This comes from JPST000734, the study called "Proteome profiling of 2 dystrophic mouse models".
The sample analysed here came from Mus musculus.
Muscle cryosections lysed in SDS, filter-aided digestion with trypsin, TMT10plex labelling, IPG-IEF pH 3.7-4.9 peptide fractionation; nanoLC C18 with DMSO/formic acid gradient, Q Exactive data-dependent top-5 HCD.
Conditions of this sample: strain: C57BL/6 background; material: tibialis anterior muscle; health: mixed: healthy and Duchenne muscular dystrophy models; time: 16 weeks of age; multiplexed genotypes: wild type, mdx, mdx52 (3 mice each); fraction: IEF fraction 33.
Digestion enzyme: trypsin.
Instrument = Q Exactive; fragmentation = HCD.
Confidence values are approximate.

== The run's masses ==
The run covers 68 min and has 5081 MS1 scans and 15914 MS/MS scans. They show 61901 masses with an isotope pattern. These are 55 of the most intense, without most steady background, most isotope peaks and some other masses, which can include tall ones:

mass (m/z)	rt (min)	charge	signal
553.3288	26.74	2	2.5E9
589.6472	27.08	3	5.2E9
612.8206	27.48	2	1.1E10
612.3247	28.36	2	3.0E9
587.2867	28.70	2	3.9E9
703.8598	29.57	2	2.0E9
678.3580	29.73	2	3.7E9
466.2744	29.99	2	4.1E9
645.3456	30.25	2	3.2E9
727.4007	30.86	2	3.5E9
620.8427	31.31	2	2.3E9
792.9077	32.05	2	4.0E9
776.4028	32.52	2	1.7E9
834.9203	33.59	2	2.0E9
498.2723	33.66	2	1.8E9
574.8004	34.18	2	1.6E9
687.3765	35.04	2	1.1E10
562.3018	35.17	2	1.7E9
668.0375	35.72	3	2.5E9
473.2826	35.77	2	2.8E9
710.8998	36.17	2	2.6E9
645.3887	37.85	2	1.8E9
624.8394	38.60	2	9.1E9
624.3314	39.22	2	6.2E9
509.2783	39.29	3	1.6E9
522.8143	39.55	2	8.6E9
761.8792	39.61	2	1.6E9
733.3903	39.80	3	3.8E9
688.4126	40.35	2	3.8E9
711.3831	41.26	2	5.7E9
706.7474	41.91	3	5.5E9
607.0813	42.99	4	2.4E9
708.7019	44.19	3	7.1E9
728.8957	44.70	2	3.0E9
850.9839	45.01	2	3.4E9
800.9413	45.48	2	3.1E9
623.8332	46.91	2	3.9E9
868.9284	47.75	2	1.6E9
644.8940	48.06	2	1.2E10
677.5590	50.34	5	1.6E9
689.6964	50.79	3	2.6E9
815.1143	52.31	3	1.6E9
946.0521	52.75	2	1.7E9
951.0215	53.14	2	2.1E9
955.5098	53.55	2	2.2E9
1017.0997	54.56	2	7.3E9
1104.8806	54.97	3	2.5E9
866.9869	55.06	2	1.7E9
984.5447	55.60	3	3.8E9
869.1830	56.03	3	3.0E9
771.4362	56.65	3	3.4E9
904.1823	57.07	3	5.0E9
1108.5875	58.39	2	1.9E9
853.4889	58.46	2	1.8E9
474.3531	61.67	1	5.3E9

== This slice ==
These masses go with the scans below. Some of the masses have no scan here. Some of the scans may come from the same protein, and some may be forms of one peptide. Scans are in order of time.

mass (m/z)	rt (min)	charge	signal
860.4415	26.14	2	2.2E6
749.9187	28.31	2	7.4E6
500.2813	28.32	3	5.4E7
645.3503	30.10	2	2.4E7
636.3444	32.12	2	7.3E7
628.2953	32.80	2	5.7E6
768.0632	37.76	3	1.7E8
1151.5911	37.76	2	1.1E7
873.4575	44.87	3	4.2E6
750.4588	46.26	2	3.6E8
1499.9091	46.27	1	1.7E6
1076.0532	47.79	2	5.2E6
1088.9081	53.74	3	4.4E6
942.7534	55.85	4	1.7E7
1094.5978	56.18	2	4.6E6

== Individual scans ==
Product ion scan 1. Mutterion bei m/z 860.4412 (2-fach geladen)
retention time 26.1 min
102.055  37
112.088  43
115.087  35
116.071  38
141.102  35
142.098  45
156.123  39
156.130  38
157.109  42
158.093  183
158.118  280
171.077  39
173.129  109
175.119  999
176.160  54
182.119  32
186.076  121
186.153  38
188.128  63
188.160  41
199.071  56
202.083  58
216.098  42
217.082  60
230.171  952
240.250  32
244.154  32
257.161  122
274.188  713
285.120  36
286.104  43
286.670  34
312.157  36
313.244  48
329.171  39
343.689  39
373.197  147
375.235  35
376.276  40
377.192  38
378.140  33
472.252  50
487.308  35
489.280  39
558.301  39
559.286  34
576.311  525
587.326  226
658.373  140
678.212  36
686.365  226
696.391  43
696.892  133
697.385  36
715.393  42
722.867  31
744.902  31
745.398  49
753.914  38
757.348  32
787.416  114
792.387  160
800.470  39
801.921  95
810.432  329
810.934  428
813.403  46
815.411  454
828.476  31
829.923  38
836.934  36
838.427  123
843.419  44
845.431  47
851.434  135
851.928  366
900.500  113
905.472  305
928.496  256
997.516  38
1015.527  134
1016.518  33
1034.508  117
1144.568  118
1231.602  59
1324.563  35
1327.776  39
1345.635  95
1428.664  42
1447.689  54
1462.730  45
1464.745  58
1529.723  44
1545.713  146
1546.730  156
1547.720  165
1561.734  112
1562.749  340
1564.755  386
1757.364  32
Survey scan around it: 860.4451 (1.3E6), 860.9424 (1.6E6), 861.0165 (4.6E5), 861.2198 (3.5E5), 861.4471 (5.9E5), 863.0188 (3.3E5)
What each peak is: imm(E) = 102.055 | imm(R-NH3) = 112.088 | y1-H2O = 157.109 | y1-NH3 = 158.093 | y1 = 175.119 | int SE-H2O = 199.071 | int SN = 202.083 | int NT = 216.098 | int SE = 217.082 | tag ion = 230.171 | y2-NH3 = 257.161 | y2 = 274.188 | y3 = 375.235 | y4-NH3 = 472.252 | y4 = 489.280 | y5-H2O = 558.301 | y5-NH3 = 559.286 | y5 = 576.311 | a3 = 658.373 | b3 = 686.365 | a4 = 787.416 | y7 = 792.387 | b4 = 815.411 | parent-H2O 2+ = 851.434 | parent-NH3 2+ = 851.928 | a5 = 900.500 | y8 = 905.472 | b5 = 928.496 | b6-H2O = 997.516 | b6 = 1015.527 | y9 = 1034.508 | b7 = 1144.568 | b8 = 1231.602 | b9 = 1345.635
Best hit: [TMT6plex]-NNK[Succinyl]ELSESNTVR
Certainty: 0.90
Close rivals: none found

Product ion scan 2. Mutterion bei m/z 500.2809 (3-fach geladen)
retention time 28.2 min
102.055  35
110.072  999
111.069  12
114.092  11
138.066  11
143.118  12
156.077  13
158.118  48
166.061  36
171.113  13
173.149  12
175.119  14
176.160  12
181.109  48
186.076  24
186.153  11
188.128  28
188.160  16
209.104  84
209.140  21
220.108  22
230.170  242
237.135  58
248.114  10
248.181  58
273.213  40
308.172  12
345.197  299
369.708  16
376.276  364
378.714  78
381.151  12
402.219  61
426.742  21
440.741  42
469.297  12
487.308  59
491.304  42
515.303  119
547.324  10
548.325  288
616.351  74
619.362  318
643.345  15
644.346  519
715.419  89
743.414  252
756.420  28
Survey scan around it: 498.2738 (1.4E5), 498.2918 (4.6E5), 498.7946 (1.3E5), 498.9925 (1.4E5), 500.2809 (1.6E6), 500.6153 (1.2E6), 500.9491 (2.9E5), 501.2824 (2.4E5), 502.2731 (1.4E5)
What each peak is: imm(E) = 102.055 | imm(H) = 110.072 | int GI-CO = 143.118 | int GI = 171.113 | int HA-CO = 181.109 | int HA = 209.104 | int VH-CO = 209.140 | tag ion = 230.170 | int VH = 237.135 | int VHA = 308.172 | b1 = 345.197 | y5-H2O 2+ = 369.708 | y1 = 376.276 | y5 2+ = 378.714 | int HAGD = 381.151 | b2 = 402.219 | b6 2+ = 440.741 | a3 = 487.308 | y2 = 491.304 | b3 = 515.303 | y3 = 548.325 | a4 = 616.351 | y4 = 619.362 | b4 = 644.346 | a5 = 715.419 | b5 = 743.414 | y5 = 756.420
Best hit: [TMT6plex]-DGIEVHAGDK[TMT6plex]
Certainty: 0.99
Close rivals: none found

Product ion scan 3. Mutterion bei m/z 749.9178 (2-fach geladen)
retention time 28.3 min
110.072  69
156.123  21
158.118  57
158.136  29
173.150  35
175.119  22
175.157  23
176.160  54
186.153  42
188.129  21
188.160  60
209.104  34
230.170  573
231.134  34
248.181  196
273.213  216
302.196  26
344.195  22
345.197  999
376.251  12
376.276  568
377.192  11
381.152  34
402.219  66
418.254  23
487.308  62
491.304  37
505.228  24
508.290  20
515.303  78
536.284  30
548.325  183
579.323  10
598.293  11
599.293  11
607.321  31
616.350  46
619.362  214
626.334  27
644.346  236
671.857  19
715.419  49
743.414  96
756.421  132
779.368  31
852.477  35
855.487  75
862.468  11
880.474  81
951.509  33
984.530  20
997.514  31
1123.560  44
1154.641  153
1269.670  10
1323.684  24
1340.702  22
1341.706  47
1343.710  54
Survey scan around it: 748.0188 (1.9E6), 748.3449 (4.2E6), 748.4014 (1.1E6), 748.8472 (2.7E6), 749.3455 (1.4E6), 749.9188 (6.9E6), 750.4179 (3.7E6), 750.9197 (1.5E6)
The same neutral mass as scan 2, at another charge and at about the same time. The peaks in common include scan 2's b3, b4, b5, y1, y2, y3, y4 and y5.
What each peak is: imm(H) = 110.072 | int HA = 209.104 | tag ion = 230.170 | b1 = 345.197 | y1 = 376.276 | int HAGD = 381.152 | b2 = 402.219 | a3 = 487.308 | y2 = 491.304 | b3 = 515.303 | y3 = 548.325 | a4 = 616.350 | y4 = 619.362 | b4-H2O = 626.334 | b4 = 644.346 | a5 = 715.419 | b5 = 743.414 | y5 = 756.421 | a6 = 852.477 | y6 = 855.487 | b6-H2O = 862.468 | b6 = 880.474 | b7 = 951.509 | y7 = 984.530 | b9 = 1123.560 | y9 = 1154.641
Best hit: [TMT6plex]-DGIEVHAGDK[TMT6plex]
Certainty: 0.99
Close rivals: none found

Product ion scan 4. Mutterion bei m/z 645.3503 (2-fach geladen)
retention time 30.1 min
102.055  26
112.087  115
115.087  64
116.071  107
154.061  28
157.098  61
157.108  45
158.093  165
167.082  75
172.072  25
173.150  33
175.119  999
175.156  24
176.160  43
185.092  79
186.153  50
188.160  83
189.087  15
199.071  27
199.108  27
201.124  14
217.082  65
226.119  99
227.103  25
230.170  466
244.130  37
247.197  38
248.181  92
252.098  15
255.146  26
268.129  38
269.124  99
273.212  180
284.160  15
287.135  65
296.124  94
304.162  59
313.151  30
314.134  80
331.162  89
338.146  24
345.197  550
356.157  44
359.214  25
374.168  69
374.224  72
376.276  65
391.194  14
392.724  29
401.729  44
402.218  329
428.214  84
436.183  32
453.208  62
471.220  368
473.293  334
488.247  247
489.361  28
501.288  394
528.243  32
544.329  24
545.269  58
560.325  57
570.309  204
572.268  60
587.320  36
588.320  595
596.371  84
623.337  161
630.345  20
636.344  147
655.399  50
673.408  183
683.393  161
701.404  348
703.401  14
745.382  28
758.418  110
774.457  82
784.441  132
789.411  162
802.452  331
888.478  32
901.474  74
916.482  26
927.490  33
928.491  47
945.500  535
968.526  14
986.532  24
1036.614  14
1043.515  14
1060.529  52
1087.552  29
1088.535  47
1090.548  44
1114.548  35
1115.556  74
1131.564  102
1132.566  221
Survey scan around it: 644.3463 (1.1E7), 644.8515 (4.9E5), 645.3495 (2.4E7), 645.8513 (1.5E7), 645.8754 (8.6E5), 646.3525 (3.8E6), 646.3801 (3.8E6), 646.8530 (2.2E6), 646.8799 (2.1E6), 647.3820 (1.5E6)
What each peak is: imm(E) = 102.055 | imm(R-NH3) = 112.087 | int GV = 157.098 | y1-H2O = 157.108 | y1-NH3 = 158.093 | int PS-H2O = 167.082 | y1 = 175.119 | int PS = 185.092 | int SE-CO = 189.087 | int SE-H2O = 199.071 | int TP = 199.108 | int SI = 201.124 | int SE = 217.082 | int GVS-H2O = 226.119 | tag ion = 230.170 | int GVS = 244.130 | y2-NH3 = 287.135 | int PSE-H2O = 296.124 | y2 = 304.162 | int PSE = 314.134 | b1 = 345.197 | y3-NH3 = 374.168 | a2 = 374.224 | y3 = 391.194 | b2 = 402.218 | y4-NH3 = 471.220 | a3 = 473.293 | y4 = 488.247 | b3 = 501.288 | a4 = 560.325 | b4-H2O = 570.309 | y5-NH3 = 572.268 | b4 = 588.320 | parent-H2O 2+ = 636.344 | a5 = 673.408 | b5-H2O = 683.393 | b5 = 701.404 | a6 = 774.457 | b6-H2O = 784.441 | y7 = 789.411 | b6 = 802.452 | y8 = 888.478 | y9-H2O = 927.490 | y9 = 945.500 | b8-H2O = 968.526 | b8 = 986.532
Best hit: [TMT6plex]-DGVSITPSER
Certainty: 0.99
Close rivals: none found

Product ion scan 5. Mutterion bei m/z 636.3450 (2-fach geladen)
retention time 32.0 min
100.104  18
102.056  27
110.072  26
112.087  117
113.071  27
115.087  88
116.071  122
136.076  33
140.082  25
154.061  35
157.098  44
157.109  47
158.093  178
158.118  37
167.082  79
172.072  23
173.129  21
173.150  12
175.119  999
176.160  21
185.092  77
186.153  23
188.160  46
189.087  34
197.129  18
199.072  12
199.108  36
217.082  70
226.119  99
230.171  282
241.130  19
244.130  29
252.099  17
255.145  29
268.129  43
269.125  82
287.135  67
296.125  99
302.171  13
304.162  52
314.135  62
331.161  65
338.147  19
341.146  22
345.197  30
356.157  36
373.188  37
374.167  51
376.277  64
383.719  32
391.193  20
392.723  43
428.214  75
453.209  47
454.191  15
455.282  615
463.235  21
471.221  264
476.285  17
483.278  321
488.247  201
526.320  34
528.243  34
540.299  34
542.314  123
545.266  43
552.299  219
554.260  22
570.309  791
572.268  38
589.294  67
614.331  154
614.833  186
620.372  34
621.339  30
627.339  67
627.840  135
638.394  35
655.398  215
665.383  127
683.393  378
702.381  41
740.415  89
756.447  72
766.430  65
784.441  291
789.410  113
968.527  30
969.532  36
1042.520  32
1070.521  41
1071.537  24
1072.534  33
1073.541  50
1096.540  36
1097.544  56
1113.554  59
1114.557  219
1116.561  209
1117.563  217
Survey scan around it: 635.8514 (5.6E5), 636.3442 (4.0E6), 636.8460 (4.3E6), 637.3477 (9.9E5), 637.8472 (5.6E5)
Compared with scan 4, the neutral mass is about 18.01 Da lighter. Recurring here: scan 4's y1, y2, y3, y4 and y7. Shifted by that mass: scan 4's b3 to 483.278, b4 to 570.309, b5 to 683.393, b6 to 784.441, b8 to 968.527.
What each peak is: imm(E) = 102.056 | imm(R-NH3) = 112.087 | int GV = 157.098 | y1-H2O = 157.109 | y1-NH3 = 158.093 | int PS-H2O = 167.082 | y1 = 175.119 | int PS = 185.092 | int SE-CO = 189.087 | int SE-H2O = 199.072 | int TP = 199.108 | int SE = 217.082 | int GVS-H2O = 226.119 | tag ion = 230.171 | int GVS = 244.130 | y2-NH3 = 287.135 | int PSE-H2O = 296.125 | int SIT = 302.171 | y2 = 304.162 | int PSE = 314.135 | y3-H2O = 373.188 | y3-NH3 = 374.167 | y3 = 391.193 | a3 = 455.282 | y4-NH3 = 471.221 | b3 = 483.278 | y4 = 488.247 | a4 = 542.314 | b4-H2O = 552.299 | b4 = 570.309 | y5-NH3 = 572.268 | y5 = 589.294 | parent-H2O 2+ = 627.339 | a5 = 655.398 | b5-H2O = 665.383 | b5 = 683.393 | y6 = 702.381 | a6 = 756.447 | b6-H2O = 766.430 | b6 = 784.441 | y7 = 789.410 | b8 = 968.527 | b8 13C = 969.532
Best hit: [TMT6plex]-D[Dehydrated]GVSITPSER
Certainty: 0.55
Close rivals: something else (confidence 0.45)

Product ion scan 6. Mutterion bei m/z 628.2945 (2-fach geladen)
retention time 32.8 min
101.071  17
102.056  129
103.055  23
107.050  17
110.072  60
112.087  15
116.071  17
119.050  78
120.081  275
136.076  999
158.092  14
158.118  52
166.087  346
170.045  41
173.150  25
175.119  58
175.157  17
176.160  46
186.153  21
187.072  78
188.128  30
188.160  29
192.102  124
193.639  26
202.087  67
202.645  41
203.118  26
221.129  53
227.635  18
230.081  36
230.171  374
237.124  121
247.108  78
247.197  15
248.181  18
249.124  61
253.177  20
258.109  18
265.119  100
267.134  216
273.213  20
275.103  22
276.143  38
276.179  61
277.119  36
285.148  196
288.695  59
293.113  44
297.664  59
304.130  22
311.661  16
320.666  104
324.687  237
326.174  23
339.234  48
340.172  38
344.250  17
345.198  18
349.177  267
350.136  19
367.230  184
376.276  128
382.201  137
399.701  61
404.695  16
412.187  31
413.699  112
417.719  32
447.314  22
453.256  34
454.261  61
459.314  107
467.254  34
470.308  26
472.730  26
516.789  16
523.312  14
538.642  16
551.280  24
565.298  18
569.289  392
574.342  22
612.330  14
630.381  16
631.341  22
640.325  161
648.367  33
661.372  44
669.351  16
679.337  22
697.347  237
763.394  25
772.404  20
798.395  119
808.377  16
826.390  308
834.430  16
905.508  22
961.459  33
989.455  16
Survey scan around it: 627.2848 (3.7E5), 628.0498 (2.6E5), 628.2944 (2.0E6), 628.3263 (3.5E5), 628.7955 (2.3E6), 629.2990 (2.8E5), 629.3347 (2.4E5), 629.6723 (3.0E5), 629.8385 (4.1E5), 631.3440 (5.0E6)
What each peak is: imm(E) = 102.056 | imm(H) = 110.072 | imm(F) = 120.081 | imm(Y) = 136.076 | y1 = 166.087 | int DA = 187.072 | tag ion = 230.171 | int YT-CO = 237.124 | int YT-H2O = 247.108 | y2-H2O = 249.124 | int AGE = 258.109 | int YT = 265.119 | y2 = 267.134 | int EY-H2O = 275.103 | int EY = 293.113 | b4-H2O 2+ = 311.661 | b4 2+ = 320.666 | a1 = 339.234 | b5-H2O 2+ = 340.172 | b5 2+ = 349.177 | int GEY = 350.136 | b1 = 367.230 | b6-H2O 2+ = 404.695 | y3-H2O = 412.187 | b6 2+ = 413.699 | b2 = 454.261 | b3-H2O = 551.280 | b3 = 569.289 | a4 = 612.330 | b4 = 640.325 | a5 = 669.351 | b5-H2O = 679.337 | b5 = 697.347 | a6 = 798.395 | b6-H2O = 808.377 | b6 = 826.390 | a7 = 961.459 | b7 = 989.455
Best hit: [TMT6plex]-HSDAGEYTF
Certainty: 0.99
Close rivals: none found

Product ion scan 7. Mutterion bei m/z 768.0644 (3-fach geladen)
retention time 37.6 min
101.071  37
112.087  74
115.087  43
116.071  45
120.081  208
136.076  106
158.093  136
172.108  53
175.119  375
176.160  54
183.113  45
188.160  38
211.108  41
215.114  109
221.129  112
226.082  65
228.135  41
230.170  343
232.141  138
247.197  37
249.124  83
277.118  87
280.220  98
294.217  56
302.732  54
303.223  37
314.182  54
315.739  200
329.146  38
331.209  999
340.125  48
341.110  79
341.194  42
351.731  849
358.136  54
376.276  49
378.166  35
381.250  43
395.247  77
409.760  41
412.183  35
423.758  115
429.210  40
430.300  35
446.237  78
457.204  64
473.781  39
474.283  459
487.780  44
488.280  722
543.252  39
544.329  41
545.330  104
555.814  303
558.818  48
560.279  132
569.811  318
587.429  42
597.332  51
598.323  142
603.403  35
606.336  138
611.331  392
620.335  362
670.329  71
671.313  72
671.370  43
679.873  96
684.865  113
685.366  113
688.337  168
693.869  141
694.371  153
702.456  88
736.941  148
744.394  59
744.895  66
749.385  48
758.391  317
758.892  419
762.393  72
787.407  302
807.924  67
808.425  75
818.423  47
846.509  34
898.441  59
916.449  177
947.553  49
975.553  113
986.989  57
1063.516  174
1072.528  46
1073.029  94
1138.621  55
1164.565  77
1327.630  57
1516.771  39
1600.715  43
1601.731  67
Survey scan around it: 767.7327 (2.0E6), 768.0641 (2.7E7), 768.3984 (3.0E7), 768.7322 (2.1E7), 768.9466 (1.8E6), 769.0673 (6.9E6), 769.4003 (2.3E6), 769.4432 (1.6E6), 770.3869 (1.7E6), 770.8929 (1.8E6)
What each peak is: imm(Q) = 101.071 | imm(R-NH3) = 112.087 | imm(F) = 120.081 | imm(Y) = 136.076 | y1-NH3 = 158.093 | y1 = 175.119 | y2-NH3 = 215.114 | int TF-CO = 221.129 | int VQ = 228.135 | tag ion = 230.170 | y2 = 232.141 | int TF = 249.124 | int FE = 277.118 | b1 2+ = 294.217 | y3-NH3 = 314.182 | int NDV = 329.146 | y3 = 331.209 | b2 2+ = 351.731 | int QND = 358.136 | int TFE = 378.166 | b3 2+ = 395.247 | b4 2+ = 423.758 | y4-NH3 = 429.210 | y4 = 446.237 | int VQND = 457.204 | b5 2+ = 488.280 | y5-NH3 = 543.252 | y5 = 560.279 | b6 2+ = 569.811 | b1 = 587.429 | b7-H2O 2+ = 611.331 | b7 2+ = 620.335 | y6-H2O = 670.329 | y6-NH3 = 671.313 | b8-H2O 2+ = 684.865 | b8-H2O 2+ 13C = 685.366 | y6 = 688.337 | b8 2+ = 693.869 | b8 2+ 13C = 694.371 | b2 = 702.456 | b9-H2O 2+ = 749.385 | b9 2+ = 758.391 | b9 2+ 13C = 758.892 | parent-NH3 3+ = 762.393 | y7 = 787.407 | b10 2+ = 807.924 | b10 2+ 13C = 808.425 | b4 = 846.509 | y8-H2O = 898.441 | y8 = 916.449 | a5 = 947.553 | b5 = 975.553 | y9 = 1063.516 | b6 = 1138.621 | y10 = 1164.565 | y11 = 1327.630 | y14 = 1600.715 | y14 13C = 1601.731
Best hit: [TMT6plex]-K[TMT6plex]DSGEYTFEVQNDVGR
Certainty: 0.99
Close rivals: none found

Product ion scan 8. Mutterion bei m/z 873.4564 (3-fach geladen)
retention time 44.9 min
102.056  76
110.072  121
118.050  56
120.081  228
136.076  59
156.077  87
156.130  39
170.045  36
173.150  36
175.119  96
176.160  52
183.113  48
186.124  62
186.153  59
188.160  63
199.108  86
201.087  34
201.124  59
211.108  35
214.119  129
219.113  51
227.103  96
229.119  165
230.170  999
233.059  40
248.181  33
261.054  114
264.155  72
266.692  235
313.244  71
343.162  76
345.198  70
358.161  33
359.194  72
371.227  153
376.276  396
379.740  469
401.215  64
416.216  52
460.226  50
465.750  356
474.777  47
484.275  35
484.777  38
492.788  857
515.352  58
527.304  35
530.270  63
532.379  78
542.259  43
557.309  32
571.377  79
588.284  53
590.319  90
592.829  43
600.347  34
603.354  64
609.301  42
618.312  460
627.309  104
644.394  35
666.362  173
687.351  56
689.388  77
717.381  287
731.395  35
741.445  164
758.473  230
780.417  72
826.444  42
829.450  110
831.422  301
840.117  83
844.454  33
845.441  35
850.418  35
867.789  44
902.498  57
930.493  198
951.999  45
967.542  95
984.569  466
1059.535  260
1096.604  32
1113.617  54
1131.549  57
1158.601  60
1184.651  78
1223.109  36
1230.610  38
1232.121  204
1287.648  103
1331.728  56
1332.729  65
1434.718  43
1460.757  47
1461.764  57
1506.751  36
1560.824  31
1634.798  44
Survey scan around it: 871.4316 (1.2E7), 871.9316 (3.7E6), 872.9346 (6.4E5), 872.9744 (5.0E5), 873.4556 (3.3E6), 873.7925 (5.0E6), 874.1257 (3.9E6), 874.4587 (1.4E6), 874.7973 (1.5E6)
What each peak is: imm(E) = 102.056 | imm(F) = 120.081 | int VN-CO = 186.124 | int EP-CO = 199.108 | int AE = 201.087 | int VE-CO = 201.124 | int VE-H2O = 211.108 | int VN = 214.119 | int FA = 219.113 | int EP = 227.103 | int VE = 229.119 | tag ion = 230.170 | y2 2+ = 266.692 | int NVE = 343.162 | int EVE = 358.161 | b3 2+ = 359.194 | y4-NH3 2+ = 371.227 | y1 = 376.276 | y4 2+ = 379.740 | b4 2+ = 416.216 | b5 2+ = 465.750 | y6-NH3 2+ = 484.275 | y6-NH3 2+ 13C = 484.777 | y6 2+ = 492.788 | y2-NH3 = 515.352 | b6 2+ = 530.270 | y2 = 532.379 | y7 2+ = 557.309 | a2 = 590.319 | y8 2+ = 592.829 | int PEPER = 609.301 | b2 = 618.312 | y3-NH3 = 644.394 | y9 2+ = 666.362 | a3 = 689.388 | b3 = 717.381 | y4-NH3 = 741.445 | y4 = 758.473 | y11 2+ = 780.417 | b4 = 831.422 | parent-NH3 3+ = 867.789 | a5 = 902.498 | b5 = 930.493 | y6-NH3 = 967.542 | y6 = 984.569 | b6 = 1059.535 | y7 = 1113.617 | b7 = 1158.601 | y8 = 1184.651 | b8 = 1287.648 | y9 = 1331.728 | y9 13C = 1332.729 | b9 = 1434.718 | y10 = 1460.757 | y10 13C = 1461.764 | b11 = 1634.798
Best hit: [TMT6plex]-C[Carbamidomethyl]K[Succinyl]VNVEVEFAEPEPERK[TMT6plex]
Certainty: 0.90
Close rivals: none found

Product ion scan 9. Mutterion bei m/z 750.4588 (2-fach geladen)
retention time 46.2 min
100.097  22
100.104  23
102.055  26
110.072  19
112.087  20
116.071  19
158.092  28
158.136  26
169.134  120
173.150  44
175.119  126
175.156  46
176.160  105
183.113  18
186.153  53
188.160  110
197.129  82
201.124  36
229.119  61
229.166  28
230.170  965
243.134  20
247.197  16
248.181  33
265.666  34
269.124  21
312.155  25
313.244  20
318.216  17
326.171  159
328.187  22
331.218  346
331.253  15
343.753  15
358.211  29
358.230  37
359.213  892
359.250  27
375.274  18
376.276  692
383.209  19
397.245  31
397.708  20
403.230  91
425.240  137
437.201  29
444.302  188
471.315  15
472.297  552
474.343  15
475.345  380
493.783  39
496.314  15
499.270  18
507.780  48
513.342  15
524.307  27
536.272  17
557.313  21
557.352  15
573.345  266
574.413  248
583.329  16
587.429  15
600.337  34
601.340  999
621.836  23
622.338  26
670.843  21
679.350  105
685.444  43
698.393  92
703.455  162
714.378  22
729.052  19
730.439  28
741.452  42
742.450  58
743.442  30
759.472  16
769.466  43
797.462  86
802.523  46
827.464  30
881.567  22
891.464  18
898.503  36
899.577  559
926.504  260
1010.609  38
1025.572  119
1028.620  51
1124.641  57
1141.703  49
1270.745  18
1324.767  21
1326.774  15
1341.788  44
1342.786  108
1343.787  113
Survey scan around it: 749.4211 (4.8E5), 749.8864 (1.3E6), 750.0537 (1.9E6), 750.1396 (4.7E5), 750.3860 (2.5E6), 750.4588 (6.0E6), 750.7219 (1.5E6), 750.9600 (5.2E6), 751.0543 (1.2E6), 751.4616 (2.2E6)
What each peak is: imm(E) = 102.055 | int PV-CO = 169.134 | int PV = 197.129 | int VE-CO = 201.124 | int VE = 229.119 | tag ion = 230.170 | int LE = 243.134 | int EPV = 326.171 | int VEV = 328.187 | a1 = 331.218 | b1 = 359.213 | y1-NH3 = 359.250 | y1 = 376.276 | int PVEV = 425.240 | a2 = 444.302 | b2 = 472.297 | y2 = 475.345 | int PVEVV = 524.307 | a3 = 573.345 | y3 = 574.413 | b3-H2O = 583.329 | b3 = 601.340 | y4-H2O = 685.444 | b4 = 698.393 | y4 = 703.455 | parent-H2O 2+ = 741.452 | a5 = 769.466 | b5 = 797.462 | y5 = 802.523 | y6-H2O = 881.567 | a6 = 898.503 | y6 = 899.577 | b6 = 926.504 | y7-H2O = 1010.609 | b7 = 1025.572 | y7 = 1028.620 | b8 = 1124.641 | y8 = 1141.703
Best hit: [TMT6plex]-ELEPVEVVK[TMT6plex]
Certainty: 0.99
Close rivals: none found

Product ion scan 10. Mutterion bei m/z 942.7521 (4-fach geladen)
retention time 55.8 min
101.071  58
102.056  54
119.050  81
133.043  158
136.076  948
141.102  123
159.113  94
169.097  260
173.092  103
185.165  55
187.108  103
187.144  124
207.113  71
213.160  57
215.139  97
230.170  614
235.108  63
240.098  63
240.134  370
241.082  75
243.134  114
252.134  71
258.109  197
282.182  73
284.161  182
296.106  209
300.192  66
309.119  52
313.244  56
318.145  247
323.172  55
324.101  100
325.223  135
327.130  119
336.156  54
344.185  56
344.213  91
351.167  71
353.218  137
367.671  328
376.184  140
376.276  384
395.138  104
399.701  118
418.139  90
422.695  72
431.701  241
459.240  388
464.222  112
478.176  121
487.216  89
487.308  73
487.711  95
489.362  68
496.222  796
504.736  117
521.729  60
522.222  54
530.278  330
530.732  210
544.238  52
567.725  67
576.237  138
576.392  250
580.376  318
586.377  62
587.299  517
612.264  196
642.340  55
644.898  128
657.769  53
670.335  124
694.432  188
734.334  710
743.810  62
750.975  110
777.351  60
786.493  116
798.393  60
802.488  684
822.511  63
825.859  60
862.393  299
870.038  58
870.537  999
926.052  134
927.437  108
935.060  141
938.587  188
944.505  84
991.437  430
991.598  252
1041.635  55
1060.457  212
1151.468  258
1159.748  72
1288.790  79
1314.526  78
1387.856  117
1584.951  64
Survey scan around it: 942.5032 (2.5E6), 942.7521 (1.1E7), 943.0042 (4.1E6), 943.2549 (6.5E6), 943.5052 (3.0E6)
What each peak is: imm(Q) = 101.071 | imm(E) = 102.056 | imm(C(cam)) = 133.043 | imm(Y) = 136.076 | int PA-CO = 141.102 | int SV-CO = 159.113 | int PA = 169.097 | int AT = 173.092 | int VL-CO = 185.165 | int SV = 187.108 | int TL-CO = 187.144 | int YA-CO = 207.113 | int VL = 213.160 | int TL = 215.139 | tag ion = 230.170 | int YA = 235.108 | int QE-H2O = 240.098 | int PAA = 240.134 | int LE = 243.134 | int QE = 258.109 | int LSV-H2O = 282.182 | int C[Carbamidomethyl]Y-CO = 296.106 | int LSV = 300.192 | int YAT-H2O = 318.145 | int C[Carbamidomethyl]Y = 324.101 | int YAT = 336.156 | b1 = 344.213 | y4 2+ = 353.218 | y1 = 376.276 | int C[Carbamidomethyl]YA = 395.138 | int QEC[Carbamidomethyl] = 418.139 | b2 = 459.240 | int EK[TMT6plex] = 487.308 | y2 = 489.362 | b3 = 530.278 | y3 = 576.392 | y6 2+ = 580.376 | int VEK[TMT6plex] = 586.377 | b4 = 587.299 | y7 2+ = 644.898 | b5-CH4SO = 670.335 | y8 2+ = 694.432 | b5 = 734.334 | y9 2+ = 750.975 | y10 2+ = 786.493 | b6-CH4SO = 798.393 | y5 = 802.488 | b6 = 862.393 | y12 2+ = 870.537 | y13-H2O 2+ = 926.052 | b7-CH4SO = 927.437 | y13 2+ = 935.060 | b7 = 991.437 | y14 2+ = 991.598 | b8 = 1151.468 | y6 = 1159.748 | y7 = 1288.790 | b9 = 1314.526 | y8 = 1387.856
Best hit: [TMT6plex]-NDAGM[Oxidation]QEC[Carbamidomethyl]YATLSVLEPAAIVEK[TMT6plex]PESIK[TMT6plex] at M+1
Certainty: 0.99
Close rivals: none found

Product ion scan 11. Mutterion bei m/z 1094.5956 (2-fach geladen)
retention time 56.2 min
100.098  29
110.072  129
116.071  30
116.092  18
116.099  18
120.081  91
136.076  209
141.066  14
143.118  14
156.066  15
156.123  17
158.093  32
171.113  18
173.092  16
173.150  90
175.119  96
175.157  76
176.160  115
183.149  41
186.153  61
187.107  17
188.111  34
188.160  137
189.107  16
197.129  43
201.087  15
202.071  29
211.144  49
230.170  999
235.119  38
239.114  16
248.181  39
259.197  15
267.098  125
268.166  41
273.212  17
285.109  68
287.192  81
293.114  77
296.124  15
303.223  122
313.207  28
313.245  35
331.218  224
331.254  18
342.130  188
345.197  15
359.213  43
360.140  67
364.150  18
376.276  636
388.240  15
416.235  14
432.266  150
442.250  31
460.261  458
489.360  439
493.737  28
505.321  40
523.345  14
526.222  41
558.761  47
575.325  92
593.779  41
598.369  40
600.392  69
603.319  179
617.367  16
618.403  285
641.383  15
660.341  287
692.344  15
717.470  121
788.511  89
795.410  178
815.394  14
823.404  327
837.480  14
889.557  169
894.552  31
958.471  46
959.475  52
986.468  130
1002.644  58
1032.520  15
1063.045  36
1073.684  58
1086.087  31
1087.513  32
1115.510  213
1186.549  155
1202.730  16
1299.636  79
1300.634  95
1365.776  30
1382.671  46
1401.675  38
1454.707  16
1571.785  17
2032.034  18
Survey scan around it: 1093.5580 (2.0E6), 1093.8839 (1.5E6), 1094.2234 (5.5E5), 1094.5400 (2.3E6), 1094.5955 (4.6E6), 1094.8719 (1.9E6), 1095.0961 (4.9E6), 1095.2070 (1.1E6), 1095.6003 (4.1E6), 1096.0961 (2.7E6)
What each peak is: imm(Y) = 136.076 | int AV-CO = 143.118 | int AV = 171.113 | int TA = 173.092 | int E[Methyl]G = 201.087 | tag ion = 230.170 | int YE = 293.114 | a1 = 303.223 | b1 = 331.218 | int E[Methyl]GY = 364.150 | y1 = 376.276 | a2 = 432.266 | b2-H2O = 442.250 | b2 = 460.261 | y2 = 489.360 | a3 = 575.325 | y3-H2O = 600.392 | b3 = 603.319 | y3 = 618.403 | b4 = 660.341 | y4 = 717.470 | y5 = 788.511 | a5 = 795.410 | b5 = 823.404 | y6 = 889.557 | a6 = 958.471 | a6 13C = 959.475 | b6 = 986.468 | y7 = 1002.644 | y8 = 1073.684 | parent-NH3 2+ = 1086.087 | a7 = 1087.513 | b7 = 1115.510 | b8 = 1186.549 | y9 = 1202.730 | b9 = 1299.636 | b9 13C = 1300.634 | y10 = 1365.776 | b10-H2O = 1382.671
Best hit: [TMT6plex]-TEE[Methyl]GYYEAITAVELK[TMT6plex]
Certainty: 0.90
Close rivals: none found

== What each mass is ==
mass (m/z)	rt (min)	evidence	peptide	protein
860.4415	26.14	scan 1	[TMT6plex]-NNK[Succinyl]ELSESNTVR	Ttn
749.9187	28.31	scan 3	[TMT6plex]-DGIEVHAGDK[TMT6plex]	Ttn
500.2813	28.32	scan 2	[TMT6plex]-DGIEVHAGDK[TMT6plex]	Ttn
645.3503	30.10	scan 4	[TMT6plex]-DGVSITPSER	Ttn
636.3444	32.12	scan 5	[TMT6plex]-D[Dehydrated]GVSITPSER (uncertain)	Ttn, if the peptide is right
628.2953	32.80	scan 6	[TMT6plex]-HSDAGEYTF	Ttn
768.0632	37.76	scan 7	[TMT6plex]-K[TMT6plex]DSGEYTFEVQNDVGR	Ttn
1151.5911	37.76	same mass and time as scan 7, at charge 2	[TMT6plex]-K[TMT6plex]DSGEYTFEVQNDVGR	Ttn
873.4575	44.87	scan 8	[TMT6plex]-C[Carbamidomethyl]K[Succinyl]VNVEVEFAEPEPERK[TMT6plex]	Ttn
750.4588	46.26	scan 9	[TMT6plex]-ELEPVEVVK[TMT6plex]	Ttn
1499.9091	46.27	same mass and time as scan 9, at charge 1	[TMT6plex]-ELEPVEVVK[TMT6plex]	Ttn
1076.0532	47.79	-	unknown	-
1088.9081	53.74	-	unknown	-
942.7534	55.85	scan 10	[TMT6plex]-NDAGM[Oxidation]QEC[Carbamidomethyl]YATLSVLEPAAIVEK[TMT6plex]PESIK[TMT6plex] at M+1	Ttn
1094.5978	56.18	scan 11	[TMT6plex]-TEE[Methyl]GYYEAITAVELK[TMT6plex]	Ttn

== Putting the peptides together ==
- Scans 1, 2, 3, 4, 6, 7, 8, 9, 10 and 11: 9 peptides of Titin (Ttn, A2ASS6). These scans cover residues 1649-1665, 2011-2025, 2216-2225, 3218-3226, 4662-4673, 5532-5547, 5848-5856, 6910-6919 and 8457-8484 of its 35213 residues. Scan 5 may belong here too.